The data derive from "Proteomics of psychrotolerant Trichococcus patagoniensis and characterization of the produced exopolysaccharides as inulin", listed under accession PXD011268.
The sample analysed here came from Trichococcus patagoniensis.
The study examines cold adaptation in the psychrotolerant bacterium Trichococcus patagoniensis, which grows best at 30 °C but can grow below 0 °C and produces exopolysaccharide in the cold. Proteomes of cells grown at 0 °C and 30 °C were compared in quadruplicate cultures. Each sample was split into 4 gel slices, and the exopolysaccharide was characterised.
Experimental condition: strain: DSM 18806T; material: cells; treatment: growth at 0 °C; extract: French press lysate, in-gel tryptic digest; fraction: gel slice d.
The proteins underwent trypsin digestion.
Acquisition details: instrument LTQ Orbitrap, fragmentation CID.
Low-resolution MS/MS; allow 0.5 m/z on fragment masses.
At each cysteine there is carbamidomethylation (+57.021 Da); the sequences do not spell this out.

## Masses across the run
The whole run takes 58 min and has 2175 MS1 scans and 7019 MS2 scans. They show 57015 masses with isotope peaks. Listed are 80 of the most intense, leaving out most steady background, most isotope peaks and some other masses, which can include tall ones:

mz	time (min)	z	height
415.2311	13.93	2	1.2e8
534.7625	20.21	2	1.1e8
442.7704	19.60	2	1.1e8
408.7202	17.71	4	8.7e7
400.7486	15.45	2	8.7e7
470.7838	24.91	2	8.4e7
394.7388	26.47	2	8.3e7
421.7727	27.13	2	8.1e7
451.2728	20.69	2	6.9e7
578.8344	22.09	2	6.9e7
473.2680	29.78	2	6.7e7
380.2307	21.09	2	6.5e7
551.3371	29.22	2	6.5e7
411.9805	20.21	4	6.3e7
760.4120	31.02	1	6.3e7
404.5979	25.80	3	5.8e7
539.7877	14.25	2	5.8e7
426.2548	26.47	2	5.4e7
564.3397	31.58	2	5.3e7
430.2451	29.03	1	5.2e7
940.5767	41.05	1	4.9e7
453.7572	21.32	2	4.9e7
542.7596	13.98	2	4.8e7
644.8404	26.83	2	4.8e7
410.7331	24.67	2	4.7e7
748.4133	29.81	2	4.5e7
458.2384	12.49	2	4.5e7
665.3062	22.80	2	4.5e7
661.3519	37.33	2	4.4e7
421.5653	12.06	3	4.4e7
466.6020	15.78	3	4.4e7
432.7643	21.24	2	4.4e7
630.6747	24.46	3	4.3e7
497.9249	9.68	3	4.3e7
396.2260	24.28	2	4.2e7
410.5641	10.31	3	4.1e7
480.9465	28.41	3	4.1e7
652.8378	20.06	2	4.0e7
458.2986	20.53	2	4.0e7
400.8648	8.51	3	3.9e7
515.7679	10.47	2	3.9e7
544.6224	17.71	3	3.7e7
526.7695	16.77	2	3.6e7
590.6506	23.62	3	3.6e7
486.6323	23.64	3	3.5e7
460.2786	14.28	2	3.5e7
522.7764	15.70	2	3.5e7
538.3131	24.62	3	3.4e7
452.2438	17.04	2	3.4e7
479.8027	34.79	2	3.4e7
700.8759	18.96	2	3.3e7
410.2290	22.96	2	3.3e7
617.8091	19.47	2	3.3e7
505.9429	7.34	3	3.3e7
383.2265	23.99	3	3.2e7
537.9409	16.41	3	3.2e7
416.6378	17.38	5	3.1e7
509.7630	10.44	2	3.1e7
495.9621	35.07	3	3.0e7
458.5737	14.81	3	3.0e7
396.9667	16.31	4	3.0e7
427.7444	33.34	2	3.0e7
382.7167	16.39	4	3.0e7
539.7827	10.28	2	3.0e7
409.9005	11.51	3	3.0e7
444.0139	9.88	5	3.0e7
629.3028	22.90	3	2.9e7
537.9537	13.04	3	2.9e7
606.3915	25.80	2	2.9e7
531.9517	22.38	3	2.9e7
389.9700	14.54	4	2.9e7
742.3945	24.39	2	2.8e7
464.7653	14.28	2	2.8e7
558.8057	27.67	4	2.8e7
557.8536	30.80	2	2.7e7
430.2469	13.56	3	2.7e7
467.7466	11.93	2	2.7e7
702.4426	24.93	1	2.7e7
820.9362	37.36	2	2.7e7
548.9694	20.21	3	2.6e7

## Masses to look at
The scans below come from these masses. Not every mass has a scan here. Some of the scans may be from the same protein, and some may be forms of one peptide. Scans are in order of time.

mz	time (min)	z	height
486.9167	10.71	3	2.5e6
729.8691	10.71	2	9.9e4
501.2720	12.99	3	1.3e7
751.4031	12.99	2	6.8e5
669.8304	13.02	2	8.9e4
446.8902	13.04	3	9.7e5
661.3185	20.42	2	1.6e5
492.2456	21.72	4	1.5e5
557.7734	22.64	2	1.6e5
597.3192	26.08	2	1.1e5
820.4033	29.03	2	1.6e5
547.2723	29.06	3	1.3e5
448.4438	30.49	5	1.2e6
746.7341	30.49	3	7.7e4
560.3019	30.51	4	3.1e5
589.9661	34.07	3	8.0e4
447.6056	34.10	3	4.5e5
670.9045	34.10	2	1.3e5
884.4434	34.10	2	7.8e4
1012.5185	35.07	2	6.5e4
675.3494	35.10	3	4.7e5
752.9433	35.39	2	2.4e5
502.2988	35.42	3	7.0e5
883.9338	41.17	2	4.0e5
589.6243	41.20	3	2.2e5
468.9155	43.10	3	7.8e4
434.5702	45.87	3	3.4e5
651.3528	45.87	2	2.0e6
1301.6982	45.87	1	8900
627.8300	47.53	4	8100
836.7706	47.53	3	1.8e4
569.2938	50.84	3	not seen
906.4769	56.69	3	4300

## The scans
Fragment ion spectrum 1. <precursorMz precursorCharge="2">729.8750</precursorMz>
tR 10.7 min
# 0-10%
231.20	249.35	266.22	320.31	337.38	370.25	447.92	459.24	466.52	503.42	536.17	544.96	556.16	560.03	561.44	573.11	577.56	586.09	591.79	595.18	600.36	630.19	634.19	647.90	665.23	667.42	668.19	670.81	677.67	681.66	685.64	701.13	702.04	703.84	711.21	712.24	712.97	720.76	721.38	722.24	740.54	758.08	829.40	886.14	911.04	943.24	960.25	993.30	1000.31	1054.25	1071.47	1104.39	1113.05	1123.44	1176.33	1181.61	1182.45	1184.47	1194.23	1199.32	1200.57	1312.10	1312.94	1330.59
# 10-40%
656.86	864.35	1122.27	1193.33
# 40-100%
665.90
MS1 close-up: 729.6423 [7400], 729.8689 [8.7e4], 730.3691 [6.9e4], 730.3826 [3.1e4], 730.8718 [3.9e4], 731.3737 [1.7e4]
Identified fragments: 630.19 y6, 701.13 y7, 864.35 y8, 993.30 y9, 1122.27 y10, 1193.33 y11, 1330.59 y12, 665.90 y12^2+, 595.18 b5, 758.08 b6, 829.40 b7, 1000.31 b9, 1071.47 b10, 1199.32 b11, 656.86 b12^2+ or y12-H2O^2+, 720.76 precursor-H2O^2+, 702.04 y7 13C, 1123.44 y10 13C, 1194.23 y11 13C
Proposed peptides:
1) KHAEEYAGNAQLK	very strong, 99%
Protein: Glucokinase (C8U37_10717, A0A2T5ILJ1)

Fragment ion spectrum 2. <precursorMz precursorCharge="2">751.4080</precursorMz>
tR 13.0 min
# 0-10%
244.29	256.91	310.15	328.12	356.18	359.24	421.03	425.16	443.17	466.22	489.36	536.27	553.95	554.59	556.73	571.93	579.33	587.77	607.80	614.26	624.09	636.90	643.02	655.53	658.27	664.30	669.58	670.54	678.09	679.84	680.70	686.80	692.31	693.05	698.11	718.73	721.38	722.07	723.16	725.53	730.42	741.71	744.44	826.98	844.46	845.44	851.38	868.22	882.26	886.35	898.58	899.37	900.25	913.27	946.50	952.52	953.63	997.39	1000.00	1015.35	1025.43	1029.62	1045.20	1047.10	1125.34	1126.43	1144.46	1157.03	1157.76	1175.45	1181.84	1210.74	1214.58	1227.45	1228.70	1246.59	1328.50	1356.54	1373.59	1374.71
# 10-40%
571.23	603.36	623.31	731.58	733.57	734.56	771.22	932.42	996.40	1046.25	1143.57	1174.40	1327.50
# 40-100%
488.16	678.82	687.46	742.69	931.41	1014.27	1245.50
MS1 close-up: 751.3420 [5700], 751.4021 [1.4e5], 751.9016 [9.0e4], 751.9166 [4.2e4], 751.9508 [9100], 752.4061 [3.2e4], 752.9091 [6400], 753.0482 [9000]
Identified fragments: 359.24 y3, 488.16 y4, 603.36 y5, 731.58 y6, 844.46 y7, 931.41 y8, 1046.25 y9, 1174.40 y10, 1245.50 y11, 623.31 y11^2+, 1373.59 y12, 687.46 y12^2+, 328.12 b3, 571.23 b5, 658.27 b6, 771.22 b7, 899.37 b8, 1014.27 b9, 1143.57 b10, 1214.58 b11, 1327.50 b12, 1227.45 y11-H2O, 1356.54 y12-NH3, 310.15 b3-H2O, 996.40 b9-H2O, 742.69 precursor-H2O^2+, 489.36 y4 13C, 845.44 y7 13C, 900.25 b8 13C, 932.42 y8 13C, 1015.35 b9 13C, 1047.10 y9 13C, 1144.46 b10 13C, 1175.45 y10 13C, 1246.59 y11 13C, 1328.50 b12 13C, 1374.71 y12 13C
Proposed peptides:
1) KQAQDSIKDEAIR	very strong, 99%
Protein: Small ribosomal subunit protein uS2 (rpsB, A0A2T5IKB4)

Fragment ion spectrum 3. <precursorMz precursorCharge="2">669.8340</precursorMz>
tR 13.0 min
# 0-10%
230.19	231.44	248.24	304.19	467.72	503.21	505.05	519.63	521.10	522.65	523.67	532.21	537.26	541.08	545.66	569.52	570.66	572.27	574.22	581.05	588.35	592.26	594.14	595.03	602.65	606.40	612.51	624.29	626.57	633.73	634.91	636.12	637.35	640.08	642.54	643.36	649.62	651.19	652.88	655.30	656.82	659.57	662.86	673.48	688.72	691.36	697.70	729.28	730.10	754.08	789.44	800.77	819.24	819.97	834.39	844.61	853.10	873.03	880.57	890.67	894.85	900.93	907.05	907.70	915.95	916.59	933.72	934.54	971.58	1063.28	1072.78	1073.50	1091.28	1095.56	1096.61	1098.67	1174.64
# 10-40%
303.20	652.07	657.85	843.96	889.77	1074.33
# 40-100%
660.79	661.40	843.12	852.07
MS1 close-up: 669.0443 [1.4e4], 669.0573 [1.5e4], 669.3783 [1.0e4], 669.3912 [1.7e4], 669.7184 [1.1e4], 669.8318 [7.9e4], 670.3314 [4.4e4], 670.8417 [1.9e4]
Identified fragments: 592.26 y6, 819.24 y8, 934.54 y9, 1091.28 b10, 729.28 b6-H2O, 1073.50 b10-H2O, 1074.33 b10-NH3, 660.79 precursor-H2O^2+
Proposed peptides:
1) QFEDKVAGTDTK	very strong, 99%
Protein: PTS system cellobiose-specific IIB component (C8U37_12055, A0A2T5IDC5)

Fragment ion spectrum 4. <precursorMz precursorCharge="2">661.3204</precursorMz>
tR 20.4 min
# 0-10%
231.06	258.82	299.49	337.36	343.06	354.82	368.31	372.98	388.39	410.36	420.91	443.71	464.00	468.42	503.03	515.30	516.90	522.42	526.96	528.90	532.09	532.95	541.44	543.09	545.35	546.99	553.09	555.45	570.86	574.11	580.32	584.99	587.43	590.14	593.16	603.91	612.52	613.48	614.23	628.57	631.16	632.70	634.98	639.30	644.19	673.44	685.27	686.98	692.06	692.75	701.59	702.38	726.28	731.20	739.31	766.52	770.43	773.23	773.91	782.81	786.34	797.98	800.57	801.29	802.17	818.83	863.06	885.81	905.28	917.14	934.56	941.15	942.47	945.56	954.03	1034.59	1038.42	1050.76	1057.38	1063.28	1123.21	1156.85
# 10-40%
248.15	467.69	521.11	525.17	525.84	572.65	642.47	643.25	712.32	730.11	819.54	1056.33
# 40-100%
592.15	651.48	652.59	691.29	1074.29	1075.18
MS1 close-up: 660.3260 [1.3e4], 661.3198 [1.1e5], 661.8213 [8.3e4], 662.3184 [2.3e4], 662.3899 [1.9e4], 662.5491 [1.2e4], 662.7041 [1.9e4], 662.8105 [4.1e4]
Compared with scan 3, this peptide measures about 17.03 Da lighter. Recurring here: that scan's y6 and y8. Shifted by that mass: scan 3's b10 to 1074.29.
Identified fragments: 248.15 y2, 521.11 y5, 592.15 y6, 691.29 y7, 819.54 y8, 410.36 y8^2+, 467.69 y9^2+, 503.03 b4, 631.16 b5, 730.11 b6, 801.29 b7, 1074.29 b10, 614.23 b5-NH3, 712.32 b6-H2O, 1056.33 b10-H2O, 593.16 y6 13C, 731.20 b6 13C, 1075.18 b10 13C
Proposed peptides:
1) [Gln->pyro-Glu]-QFEDKVAGTDTK	very strong, 99%
Protein: PTS system cellobiose-specific IIB component (C8U37_12055, A0A2T5IDC5)

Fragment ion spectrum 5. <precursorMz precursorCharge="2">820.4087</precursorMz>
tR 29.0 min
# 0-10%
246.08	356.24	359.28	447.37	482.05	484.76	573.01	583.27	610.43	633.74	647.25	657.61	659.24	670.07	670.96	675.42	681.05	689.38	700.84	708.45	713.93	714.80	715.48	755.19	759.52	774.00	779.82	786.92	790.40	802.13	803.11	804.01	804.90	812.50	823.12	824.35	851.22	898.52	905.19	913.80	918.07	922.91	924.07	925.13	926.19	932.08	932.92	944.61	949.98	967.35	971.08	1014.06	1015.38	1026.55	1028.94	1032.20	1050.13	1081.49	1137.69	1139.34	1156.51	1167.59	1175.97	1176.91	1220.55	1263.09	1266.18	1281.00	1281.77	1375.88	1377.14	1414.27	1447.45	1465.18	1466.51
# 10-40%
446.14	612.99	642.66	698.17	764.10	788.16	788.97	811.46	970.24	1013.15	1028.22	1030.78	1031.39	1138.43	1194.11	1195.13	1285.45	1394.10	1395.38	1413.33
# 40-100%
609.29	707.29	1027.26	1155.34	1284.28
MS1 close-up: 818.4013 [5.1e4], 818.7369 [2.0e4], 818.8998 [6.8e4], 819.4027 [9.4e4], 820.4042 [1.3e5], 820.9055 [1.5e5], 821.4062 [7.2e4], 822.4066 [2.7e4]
Identified fragments: 246.08 y2, 446.14 y4, 609.29 y5, 823.12 y7, 970.24 y8, 1027.26 y9, 1155.34 y10, 1284.28 y11, 642.66 y11^2+, 1413.33 y12, 707.29 y12^2+, 764.10 y13^2+, 612.99 b5, 670.07 b6, 932.08 b8, 1031.39 b9, 1194.11 b10, 1138.43 y10-NH3, 1395.38 y12-H2O, 698.17 y12-H2O^2+, 1013.15 b9-H2O, 1447.45 b13-H2O, 811.46 precursor-H2O^2+, 610.43 y5 13C, 932.92 b8 13C, 971.08 y8 13C, 1014.06 b9-H2O 13C, 1028.22 y9 13C, 1032.20 b9 13C, 1139.34 y10-NH3 13C, 1156.51 y10 13C, 1195.13 b10 13C, 1285.45 y11 13C, 1414.27 y12 13C
Proposed peptides:
1) ILEEQGM[Oxidation]DVYSLAR	very strong, 99%
Protein: Xanthine phosphoribosyltransferase (xpt, A0A2T5IRA1)

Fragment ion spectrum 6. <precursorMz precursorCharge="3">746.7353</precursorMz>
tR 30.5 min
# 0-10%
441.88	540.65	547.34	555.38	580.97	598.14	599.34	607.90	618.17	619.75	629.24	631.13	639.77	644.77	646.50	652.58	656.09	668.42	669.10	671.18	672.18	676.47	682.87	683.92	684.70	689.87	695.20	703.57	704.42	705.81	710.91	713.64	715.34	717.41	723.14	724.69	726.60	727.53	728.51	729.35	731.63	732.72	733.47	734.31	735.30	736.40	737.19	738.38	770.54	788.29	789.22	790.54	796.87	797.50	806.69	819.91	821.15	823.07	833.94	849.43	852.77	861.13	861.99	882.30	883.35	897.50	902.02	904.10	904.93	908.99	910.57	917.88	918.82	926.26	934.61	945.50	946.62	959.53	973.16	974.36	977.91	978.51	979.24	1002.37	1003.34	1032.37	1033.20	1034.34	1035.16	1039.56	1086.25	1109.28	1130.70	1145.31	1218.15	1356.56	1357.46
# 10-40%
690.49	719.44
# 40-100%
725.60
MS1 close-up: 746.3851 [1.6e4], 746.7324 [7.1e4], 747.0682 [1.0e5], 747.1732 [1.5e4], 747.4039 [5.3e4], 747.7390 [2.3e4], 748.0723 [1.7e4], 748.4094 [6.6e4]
Identified fragments: 882.30 y7, 555.38 y10^2+, 676.47 y12^2+, 861.13 y15^2+, 934.61 y16^2+, 977.91 y17^2+, 690.49 y18^3+, 646.50 b6, 821.15 b15^2+, 788.29 y14-H2O^2+ or y14-NH3^2+
Proposed peptides:
1) AVISM[Oxidation]KQLLEAGVHFGHQTR	very strong, 99%
Protein: Small ribosomal subunit protein uS2 (rpsB, A0A2T5IKB4)

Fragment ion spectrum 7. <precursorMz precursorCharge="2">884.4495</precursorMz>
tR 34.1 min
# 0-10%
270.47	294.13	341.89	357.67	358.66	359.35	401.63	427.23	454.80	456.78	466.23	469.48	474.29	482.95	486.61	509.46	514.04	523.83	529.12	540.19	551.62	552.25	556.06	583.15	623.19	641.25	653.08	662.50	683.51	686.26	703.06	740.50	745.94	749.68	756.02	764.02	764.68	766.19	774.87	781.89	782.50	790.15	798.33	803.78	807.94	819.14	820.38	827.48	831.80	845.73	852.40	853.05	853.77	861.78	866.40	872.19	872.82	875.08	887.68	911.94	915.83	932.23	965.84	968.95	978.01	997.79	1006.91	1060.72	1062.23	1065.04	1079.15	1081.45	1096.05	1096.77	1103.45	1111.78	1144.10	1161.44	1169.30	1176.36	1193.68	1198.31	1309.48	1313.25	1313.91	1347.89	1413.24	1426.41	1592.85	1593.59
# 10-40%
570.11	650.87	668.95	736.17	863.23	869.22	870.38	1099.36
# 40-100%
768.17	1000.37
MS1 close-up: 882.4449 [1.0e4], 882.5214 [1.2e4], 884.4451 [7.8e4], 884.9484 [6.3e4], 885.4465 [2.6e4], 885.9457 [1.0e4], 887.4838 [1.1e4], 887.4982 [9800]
Identified fragments: 703.06 y6, 790.15 y7, 1000.37 y9, 1099.36 y10, 1198.31 y11, 341.89 b3, 454.80 b4, 570.11 b5, 668.95 b6, 768.17 b7, 1593.59 b15, 869.22 y8-H2O, 870.38 y8-NH3, 1081.45 y10-H2O, 650.87 b6-H2O, 863.23 b8-H2O, 1161.44 b11-H2O
Proposed peptides:
1) PDEIDVVIPSNDDAIR	very strong, 99%
Protein: Small ribosomal subunit protein uS2 (rpsB, A0A2T5IKB4)

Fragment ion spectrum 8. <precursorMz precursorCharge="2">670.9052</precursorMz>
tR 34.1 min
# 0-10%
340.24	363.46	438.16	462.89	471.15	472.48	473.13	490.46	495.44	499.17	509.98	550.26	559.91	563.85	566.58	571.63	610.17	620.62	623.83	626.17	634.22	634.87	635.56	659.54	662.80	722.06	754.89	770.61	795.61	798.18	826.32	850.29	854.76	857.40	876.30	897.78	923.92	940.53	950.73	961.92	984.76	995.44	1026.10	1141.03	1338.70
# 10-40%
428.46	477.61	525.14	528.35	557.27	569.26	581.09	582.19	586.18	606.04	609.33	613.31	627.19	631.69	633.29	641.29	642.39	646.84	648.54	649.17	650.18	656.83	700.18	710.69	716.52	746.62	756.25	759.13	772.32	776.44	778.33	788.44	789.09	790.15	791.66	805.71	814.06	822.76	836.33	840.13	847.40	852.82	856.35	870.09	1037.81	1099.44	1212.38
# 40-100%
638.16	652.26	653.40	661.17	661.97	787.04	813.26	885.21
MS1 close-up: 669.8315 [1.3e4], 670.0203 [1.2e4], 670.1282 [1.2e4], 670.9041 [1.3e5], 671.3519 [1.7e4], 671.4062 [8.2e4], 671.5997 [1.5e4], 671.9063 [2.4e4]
Identified fragments: 471.15 y4, 528.35 y5, 641.29 y6, 772.32 y7, 885.21 y8, 1099.44 y10, 550.26 y10^2+, 1212.38 y11, 569.26 b5, 700.18 b6, 813.26 b7, 438.16 b4-H2O, 661.97 precursor-H2O^2+, 814.06 b7 13C
Proposed peptides:
1) KIDVLMLGPQVK	very strong, 99%
Protein: PTS system cellobiose-specific IIB component (C8U37_12055, A0A2T5IDC5)

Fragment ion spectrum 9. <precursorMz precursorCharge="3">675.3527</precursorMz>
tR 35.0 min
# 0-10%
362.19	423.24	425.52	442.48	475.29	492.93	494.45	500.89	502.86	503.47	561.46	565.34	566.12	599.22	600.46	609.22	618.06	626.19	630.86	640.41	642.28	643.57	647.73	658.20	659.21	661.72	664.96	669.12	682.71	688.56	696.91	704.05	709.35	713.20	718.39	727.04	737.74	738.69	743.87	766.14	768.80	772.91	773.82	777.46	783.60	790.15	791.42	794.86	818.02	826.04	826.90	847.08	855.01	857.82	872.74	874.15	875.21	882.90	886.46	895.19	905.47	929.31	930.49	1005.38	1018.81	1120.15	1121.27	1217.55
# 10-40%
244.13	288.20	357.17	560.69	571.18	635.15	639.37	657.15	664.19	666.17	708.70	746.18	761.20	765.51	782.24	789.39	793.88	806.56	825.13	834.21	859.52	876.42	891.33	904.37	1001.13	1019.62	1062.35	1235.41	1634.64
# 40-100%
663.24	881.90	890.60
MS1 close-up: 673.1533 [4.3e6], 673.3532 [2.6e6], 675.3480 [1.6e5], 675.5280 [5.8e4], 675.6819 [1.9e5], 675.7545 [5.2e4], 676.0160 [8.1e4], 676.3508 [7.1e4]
Identified fragments: 244.13 y2, 357.17 y3, 599.22 y5, 746.18 y6, 904.37 y8, 1019.62 y9, 1235.41 y11, 571.18 b5, 642.28 b6, 789.39 b7, 876.42 b8, 1005.38 b9, 560.69 b10^2+, 713.20 b13^2+, 834.21 b15^2+, 890.60 b16^2+, 886.46 y8-H2O, 1217.55 y11-H2O, 494.45 b9-H2O^2+, 881.90 b16-H2O^2+, 905.47 y8 13C
Proposed peptides:
1) LKSIEAM[Oxidation]SEDGTFELLPK	very strong, 99%
Protein: Small ribosomal subunit protein uS2 (rpsB, A0A2T5IKB4)

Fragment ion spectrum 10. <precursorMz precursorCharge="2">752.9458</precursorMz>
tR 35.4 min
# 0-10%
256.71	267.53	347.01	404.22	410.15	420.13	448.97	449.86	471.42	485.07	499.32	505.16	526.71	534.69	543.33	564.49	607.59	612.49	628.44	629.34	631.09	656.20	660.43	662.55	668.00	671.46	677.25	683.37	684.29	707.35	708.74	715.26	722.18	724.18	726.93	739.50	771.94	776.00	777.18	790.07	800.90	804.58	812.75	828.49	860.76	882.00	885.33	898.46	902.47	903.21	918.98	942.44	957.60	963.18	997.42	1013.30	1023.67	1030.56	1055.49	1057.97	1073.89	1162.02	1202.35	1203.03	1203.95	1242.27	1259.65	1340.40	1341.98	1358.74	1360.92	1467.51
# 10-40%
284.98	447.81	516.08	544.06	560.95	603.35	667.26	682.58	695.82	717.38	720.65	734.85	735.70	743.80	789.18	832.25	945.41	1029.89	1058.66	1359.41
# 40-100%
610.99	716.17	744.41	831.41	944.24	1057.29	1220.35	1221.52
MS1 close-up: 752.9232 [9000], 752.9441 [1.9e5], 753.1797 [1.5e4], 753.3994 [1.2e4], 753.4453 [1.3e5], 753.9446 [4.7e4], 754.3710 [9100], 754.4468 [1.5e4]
Identified fragments: 347.01 y3, 716.17 y6, 831.41 y7, 944.24 y8, 1057.29 y9, 1220.35 y10, 610.99 y10^2+, 667.26 y11^2+, 695.82 y12^2+, 284.98 b3, 447.81 b4, 560.95 b5, 789.18 b7, 1202.35 y10-H2O, 544.06 b5-NH3, 656.20 b6-H2O, 885.33 b8-NH3, 1013.30 b9-NH3, 1242.27 b11-NH3, 1340.40 b12-H2O, 420.13 a4, 743.80 precursor-H2O^2+, 448.97 b4 13C, 790.07 b7 13C, 832.25 y7 13C, 945.41 y8 13C, 1221.52 y10 13C
Proposed peptides:
1) NGIYIIDLQKTVK	very strong, 99%
Protein: Small ribosomal subunit protein uS2 (rpsB, A0A2T5IKB4)

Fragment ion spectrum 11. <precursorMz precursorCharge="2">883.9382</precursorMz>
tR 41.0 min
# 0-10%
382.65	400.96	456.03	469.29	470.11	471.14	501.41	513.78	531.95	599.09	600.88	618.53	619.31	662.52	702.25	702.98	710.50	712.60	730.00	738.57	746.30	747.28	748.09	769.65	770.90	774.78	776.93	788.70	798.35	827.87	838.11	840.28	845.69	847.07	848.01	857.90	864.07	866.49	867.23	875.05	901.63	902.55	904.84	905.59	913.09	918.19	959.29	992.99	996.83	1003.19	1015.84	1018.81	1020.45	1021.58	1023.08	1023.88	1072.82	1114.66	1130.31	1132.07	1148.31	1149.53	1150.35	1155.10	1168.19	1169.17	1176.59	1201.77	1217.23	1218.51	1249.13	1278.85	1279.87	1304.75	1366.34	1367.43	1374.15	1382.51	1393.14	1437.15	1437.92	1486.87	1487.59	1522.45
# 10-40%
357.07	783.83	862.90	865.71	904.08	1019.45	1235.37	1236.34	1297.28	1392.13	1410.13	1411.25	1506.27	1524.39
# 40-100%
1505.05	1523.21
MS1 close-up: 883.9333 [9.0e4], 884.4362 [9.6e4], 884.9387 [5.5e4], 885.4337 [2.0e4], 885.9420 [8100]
Against scan 9, the neutral mass is about 257.17 Da lighter. Recurring here: that scan's y3, y5, y6, y8, y9 and y11. Shifted by that mass: scan 9's b7 to 531.95 (b5 here), b9 to 748.09 (b7 here).
Identified fragments: 357.07 y3, 470.11 y4, 599.09 y5, 746.30 y6, 847.07 y7, 904.08 y8, 1019.45 y9, 1148.31 y10, 1235.37 y11, 1366.34 y12, 783.83 y14^2+, 400.96 b4, 531.95 b5, 748.09 b7, 862.90 b8, 1168.19 b11, 1297.28 b12, 1410.13 b13, 1523.21 b14, 1130.31 y10-H2O, 1217.23 y11-H2O, 600.88 b6-H2O, 730.00 b7-H2O, 1003.19 b10-H2O, 1150.35 b11-H2O, 471.14 y4 13C, 747.28 y6 13C, 848.01 y7 13C, 864.07 b8 13C, 1020.45 y9 13C, 1169.17 b11 13C, 1236.34 y11 13C, 1367.43 y12 13C, 1411.25 b13 13C, 1524.39 b14 13C
Proposed peptides:
1) SIEAMSEDGTFELLPK	very strong, 99%
Protein: Small ribosomal subunit protein uS2 (rpsB, A0A2T5IKB4)

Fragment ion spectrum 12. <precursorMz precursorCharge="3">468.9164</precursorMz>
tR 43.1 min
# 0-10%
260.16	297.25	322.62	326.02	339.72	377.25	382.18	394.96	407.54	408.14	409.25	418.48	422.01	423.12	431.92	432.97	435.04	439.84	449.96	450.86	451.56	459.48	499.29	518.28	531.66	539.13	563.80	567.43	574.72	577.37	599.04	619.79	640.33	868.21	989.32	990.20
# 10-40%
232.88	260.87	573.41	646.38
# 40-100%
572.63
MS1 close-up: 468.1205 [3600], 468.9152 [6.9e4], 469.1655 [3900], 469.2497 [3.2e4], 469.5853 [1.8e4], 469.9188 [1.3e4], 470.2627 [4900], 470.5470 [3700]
Identified fragments: 499.29 y9^2+, 572.63 y10^2+, 646.38 y11^2+, 260.87 b2, 232.88 a2
Proposed peptides:
1) LFFEDLVARSAH	very strong, 99%
Protein: Putative glutamine amidotransferase (C8U37_1125, A0A2T5IIT3)

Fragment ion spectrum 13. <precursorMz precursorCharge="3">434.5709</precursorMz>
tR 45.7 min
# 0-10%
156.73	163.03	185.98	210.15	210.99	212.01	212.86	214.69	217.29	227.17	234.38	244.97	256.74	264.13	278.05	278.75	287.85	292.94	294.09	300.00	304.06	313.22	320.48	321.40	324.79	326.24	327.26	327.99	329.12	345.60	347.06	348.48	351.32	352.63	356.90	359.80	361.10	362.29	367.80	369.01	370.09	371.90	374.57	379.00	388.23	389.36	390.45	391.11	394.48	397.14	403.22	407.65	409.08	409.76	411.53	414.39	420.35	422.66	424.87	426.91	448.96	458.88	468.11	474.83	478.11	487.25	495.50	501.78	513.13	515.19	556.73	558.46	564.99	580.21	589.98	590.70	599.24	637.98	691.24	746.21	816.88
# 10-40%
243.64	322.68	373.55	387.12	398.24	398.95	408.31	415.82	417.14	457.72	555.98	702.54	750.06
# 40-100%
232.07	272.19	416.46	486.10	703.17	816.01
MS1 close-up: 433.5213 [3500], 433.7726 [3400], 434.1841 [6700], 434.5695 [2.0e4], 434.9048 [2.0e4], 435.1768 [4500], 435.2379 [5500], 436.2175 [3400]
Identified fragments: 272.19 y2, 387.12 y3, 486.10 y4, 243.64 y4^2+, 599.24 y5, 746.21 y6, 373.55 y6^2+, 210.99 b2, 326.24 b3, 555.98 b5, 703.17 b6, 388.23 y3 13C, 487.25 y4 13C
Proposed peptides:
1) IPDVMFIVDPR	very strong, 99%
Protein: Small ribosomal subunit protein uS2 (rpsB, A0A2T5IKB4)

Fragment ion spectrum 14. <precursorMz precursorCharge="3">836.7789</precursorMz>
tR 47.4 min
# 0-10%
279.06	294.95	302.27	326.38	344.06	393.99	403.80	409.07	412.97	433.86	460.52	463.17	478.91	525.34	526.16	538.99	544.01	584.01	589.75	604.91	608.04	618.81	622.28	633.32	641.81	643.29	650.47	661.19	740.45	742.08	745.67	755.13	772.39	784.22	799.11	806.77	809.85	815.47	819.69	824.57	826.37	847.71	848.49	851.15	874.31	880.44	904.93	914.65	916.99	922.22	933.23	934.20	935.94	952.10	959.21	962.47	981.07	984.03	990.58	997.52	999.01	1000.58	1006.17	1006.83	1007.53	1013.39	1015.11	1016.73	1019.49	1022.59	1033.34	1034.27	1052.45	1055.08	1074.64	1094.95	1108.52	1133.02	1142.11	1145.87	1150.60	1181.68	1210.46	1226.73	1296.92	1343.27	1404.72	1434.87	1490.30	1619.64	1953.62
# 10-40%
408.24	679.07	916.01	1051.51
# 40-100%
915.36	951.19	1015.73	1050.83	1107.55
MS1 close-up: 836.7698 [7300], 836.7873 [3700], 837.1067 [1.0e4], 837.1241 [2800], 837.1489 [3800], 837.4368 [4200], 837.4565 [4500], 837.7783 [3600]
Identified fragments: 745.67 y13^2+, 1619.64 y14, 915.36 y16^2+, 951.19 y17^2+, 1015.73 y18^2+, 1050.83 y19^2+, 1107.55 y20^2+, 294.95 b2, 608.04 b5, 679.07 b6, 661.19 b6-H2O
Proposed peptides:
1) M[Oxidation]FLAEAPIEGSWIELHPVPLSR	strong, 90%
Protein: Putative small secreted protein (C8U37_10144, A0A2T5IQY3)

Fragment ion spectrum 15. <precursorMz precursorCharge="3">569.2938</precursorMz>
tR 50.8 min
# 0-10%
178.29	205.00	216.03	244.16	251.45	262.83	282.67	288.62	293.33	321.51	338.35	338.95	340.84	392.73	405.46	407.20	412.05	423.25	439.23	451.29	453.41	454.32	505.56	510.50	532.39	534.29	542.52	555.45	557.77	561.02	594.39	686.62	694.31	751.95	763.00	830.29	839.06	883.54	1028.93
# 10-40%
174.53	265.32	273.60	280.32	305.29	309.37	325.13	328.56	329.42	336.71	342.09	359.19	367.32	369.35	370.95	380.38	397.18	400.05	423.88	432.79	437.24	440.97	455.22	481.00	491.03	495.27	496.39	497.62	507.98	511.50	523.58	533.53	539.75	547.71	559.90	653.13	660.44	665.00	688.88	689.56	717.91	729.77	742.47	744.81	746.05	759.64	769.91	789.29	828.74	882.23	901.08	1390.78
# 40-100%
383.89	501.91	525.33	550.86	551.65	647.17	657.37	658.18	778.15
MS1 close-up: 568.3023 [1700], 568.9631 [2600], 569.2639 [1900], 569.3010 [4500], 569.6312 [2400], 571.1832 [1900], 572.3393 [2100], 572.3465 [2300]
Identified fragments: none
Proposed peptides: no confident match

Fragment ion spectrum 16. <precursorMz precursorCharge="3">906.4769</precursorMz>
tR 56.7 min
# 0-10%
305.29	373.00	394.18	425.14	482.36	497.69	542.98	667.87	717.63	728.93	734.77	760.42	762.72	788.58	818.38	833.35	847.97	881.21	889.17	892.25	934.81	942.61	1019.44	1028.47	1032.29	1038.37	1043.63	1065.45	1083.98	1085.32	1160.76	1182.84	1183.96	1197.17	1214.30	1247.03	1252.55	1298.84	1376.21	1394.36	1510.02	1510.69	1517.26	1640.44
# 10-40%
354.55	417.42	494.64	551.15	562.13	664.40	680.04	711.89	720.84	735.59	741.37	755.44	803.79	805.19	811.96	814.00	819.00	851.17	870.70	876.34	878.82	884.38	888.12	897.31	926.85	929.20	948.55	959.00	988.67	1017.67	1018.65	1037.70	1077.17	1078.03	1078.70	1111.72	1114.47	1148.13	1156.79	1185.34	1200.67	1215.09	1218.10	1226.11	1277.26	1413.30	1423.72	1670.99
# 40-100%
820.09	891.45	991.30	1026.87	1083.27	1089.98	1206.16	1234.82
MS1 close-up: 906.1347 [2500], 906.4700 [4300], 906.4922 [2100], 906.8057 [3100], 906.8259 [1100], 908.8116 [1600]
Identified fragments: 305.29 y3, 551.15 y5, 664.40 y6, 735.59 y7, 891.45 y9, 948.55 y10, 1252.55 y23^2+, 720.84 b12^2+, 1510.69 b13, 820.09 b14^2+, 991.30 b18^2+, 1026.87 b19^2+, 1083.27 b20^2+, 1234.82 b23^2+, 1148.13 b21-H2O^2+, 1226.11 b23-H2O^2+
Proposed peptides:
1) LVDEAYKYMLNVAEEGGVALFVGTK picked at isotope +1	very strong, 99%
Protein: Small ribosomal subunit protein uS2 (rpsB, A0A2T5IKB4)

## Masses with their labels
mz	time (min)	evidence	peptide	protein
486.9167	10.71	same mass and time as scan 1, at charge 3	KHAEEYAGNAQLK	Glucokinase (A0A2T5ILJ1)
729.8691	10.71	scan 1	KHAEEYAGNAQLK	Glucokinase (A0A2T5ILJ1)
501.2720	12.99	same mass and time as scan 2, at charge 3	KQAQDSIKDEAIR	rpsB
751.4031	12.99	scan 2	KQAQDSIKDEAIR	rpsB
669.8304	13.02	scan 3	QFEDKVAGTDTK	PTS system cellobiose-specific IIB component (A0A2T5IDC5)
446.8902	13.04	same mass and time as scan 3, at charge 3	QFEDKVAGTDTK	PTS system cellobiose-specific IIB component (A0A2T5IDC5)
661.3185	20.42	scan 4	[Gln->pyro-Glu]-QFEDKVAGTDTK	PTS system cellobiose-specific IIB component (A0A2T5IDC5)
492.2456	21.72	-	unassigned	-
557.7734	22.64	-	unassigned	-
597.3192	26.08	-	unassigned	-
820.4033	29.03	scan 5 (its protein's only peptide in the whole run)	ILEEQGM[Oxidation]DVYSLAR	xpt (rests on one peptide)
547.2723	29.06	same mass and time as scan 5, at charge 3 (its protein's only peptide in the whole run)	ILEEQGM[Oxidation]DVYSLAR	xpt (rests on one peptide)
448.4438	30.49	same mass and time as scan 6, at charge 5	AVISM[Oxidation]KQLLEAGVHFGHQTR	rpsB
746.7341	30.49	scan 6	AVISM[Oxidation]KQLLEAGVHFGHQTR	rpsB
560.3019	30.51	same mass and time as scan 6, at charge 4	AVISM[Oxidation]KQLLEAGVHFGHQTR	rpsB
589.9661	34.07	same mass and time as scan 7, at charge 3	PDEIDVVIPSNDDAIR	rpsB
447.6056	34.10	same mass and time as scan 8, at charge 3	KIDVLMLGPQVK	PTS system cellobiose-specific IIB component (A0A2T5IDC5)
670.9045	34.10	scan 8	KIDVLMLGPQVK	PTS system cellobiose-specific IIB component (A0A2T5IDC5)
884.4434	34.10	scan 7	PDEIDVVIPSNDDAIR	rpsB
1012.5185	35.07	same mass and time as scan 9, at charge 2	LKSIEAM[Oxidation]SEDGTFELLPK	rpsB
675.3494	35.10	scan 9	LKSIEAM[Oxidation]SEDGTFELLPK	rpsB
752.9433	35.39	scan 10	NGIYIIDLQKTVK	rpsB
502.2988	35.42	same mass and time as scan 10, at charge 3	NGIYIIDLQKTVK	rpsB
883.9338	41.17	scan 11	SIEAMSEDGTFELLPK	rpsB
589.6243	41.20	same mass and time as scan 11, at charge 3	SIEAMSEDGTFELLPK	rpsB
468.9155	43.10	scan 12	LFFEDLVARSAH	Putative glutamine amidotransferase (A0A2T5IIT3)
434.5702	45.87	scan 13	IPDVMFIVDPR	rpsB
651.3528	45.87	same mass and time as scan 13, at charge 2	IPDVMFIVDPR	rpsB
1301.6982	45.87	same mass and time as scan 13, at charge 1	IPDVMFIVDPR	rpsB
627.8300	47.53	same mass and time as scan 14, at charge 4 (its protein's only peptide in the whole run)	M[Oxidation]FLAEAPIEGSWIELHPVPLSR	Putative small secreted protein (A0A2T5IQY3) (rests on one peptide)
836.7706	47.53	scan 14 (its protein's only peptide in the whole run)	M[Oxidation]FLAEAPIEGSWIELHPVPLSR	Putative small secreted protein (A0A2T5IQY3) (rests on one peptide)
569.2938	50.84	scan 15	unassigned	-
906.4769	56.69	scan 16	LVDEAYKYMLNVAEEGGVALFVGTK picked at isotope +1	rpsB

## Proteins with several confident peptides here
- Scans 2, 6, 7, 9, 10, 11, 13 and 16: 8 peptides of Small ribosomal subunit protein uS2 (rpsB, A0A2T5IKB4). These scans cover residues 2-21, 36-86, 114-131, 157-167 and 193-208 of its 261 residues.
- Scans 3, 4 and 8: 2 peptides of PTS system cellobiose-specific IIB component (C8U37_12055, A0A2T5IDC5). These scans cover residues 52-63 and 68-79 of its 106 residues.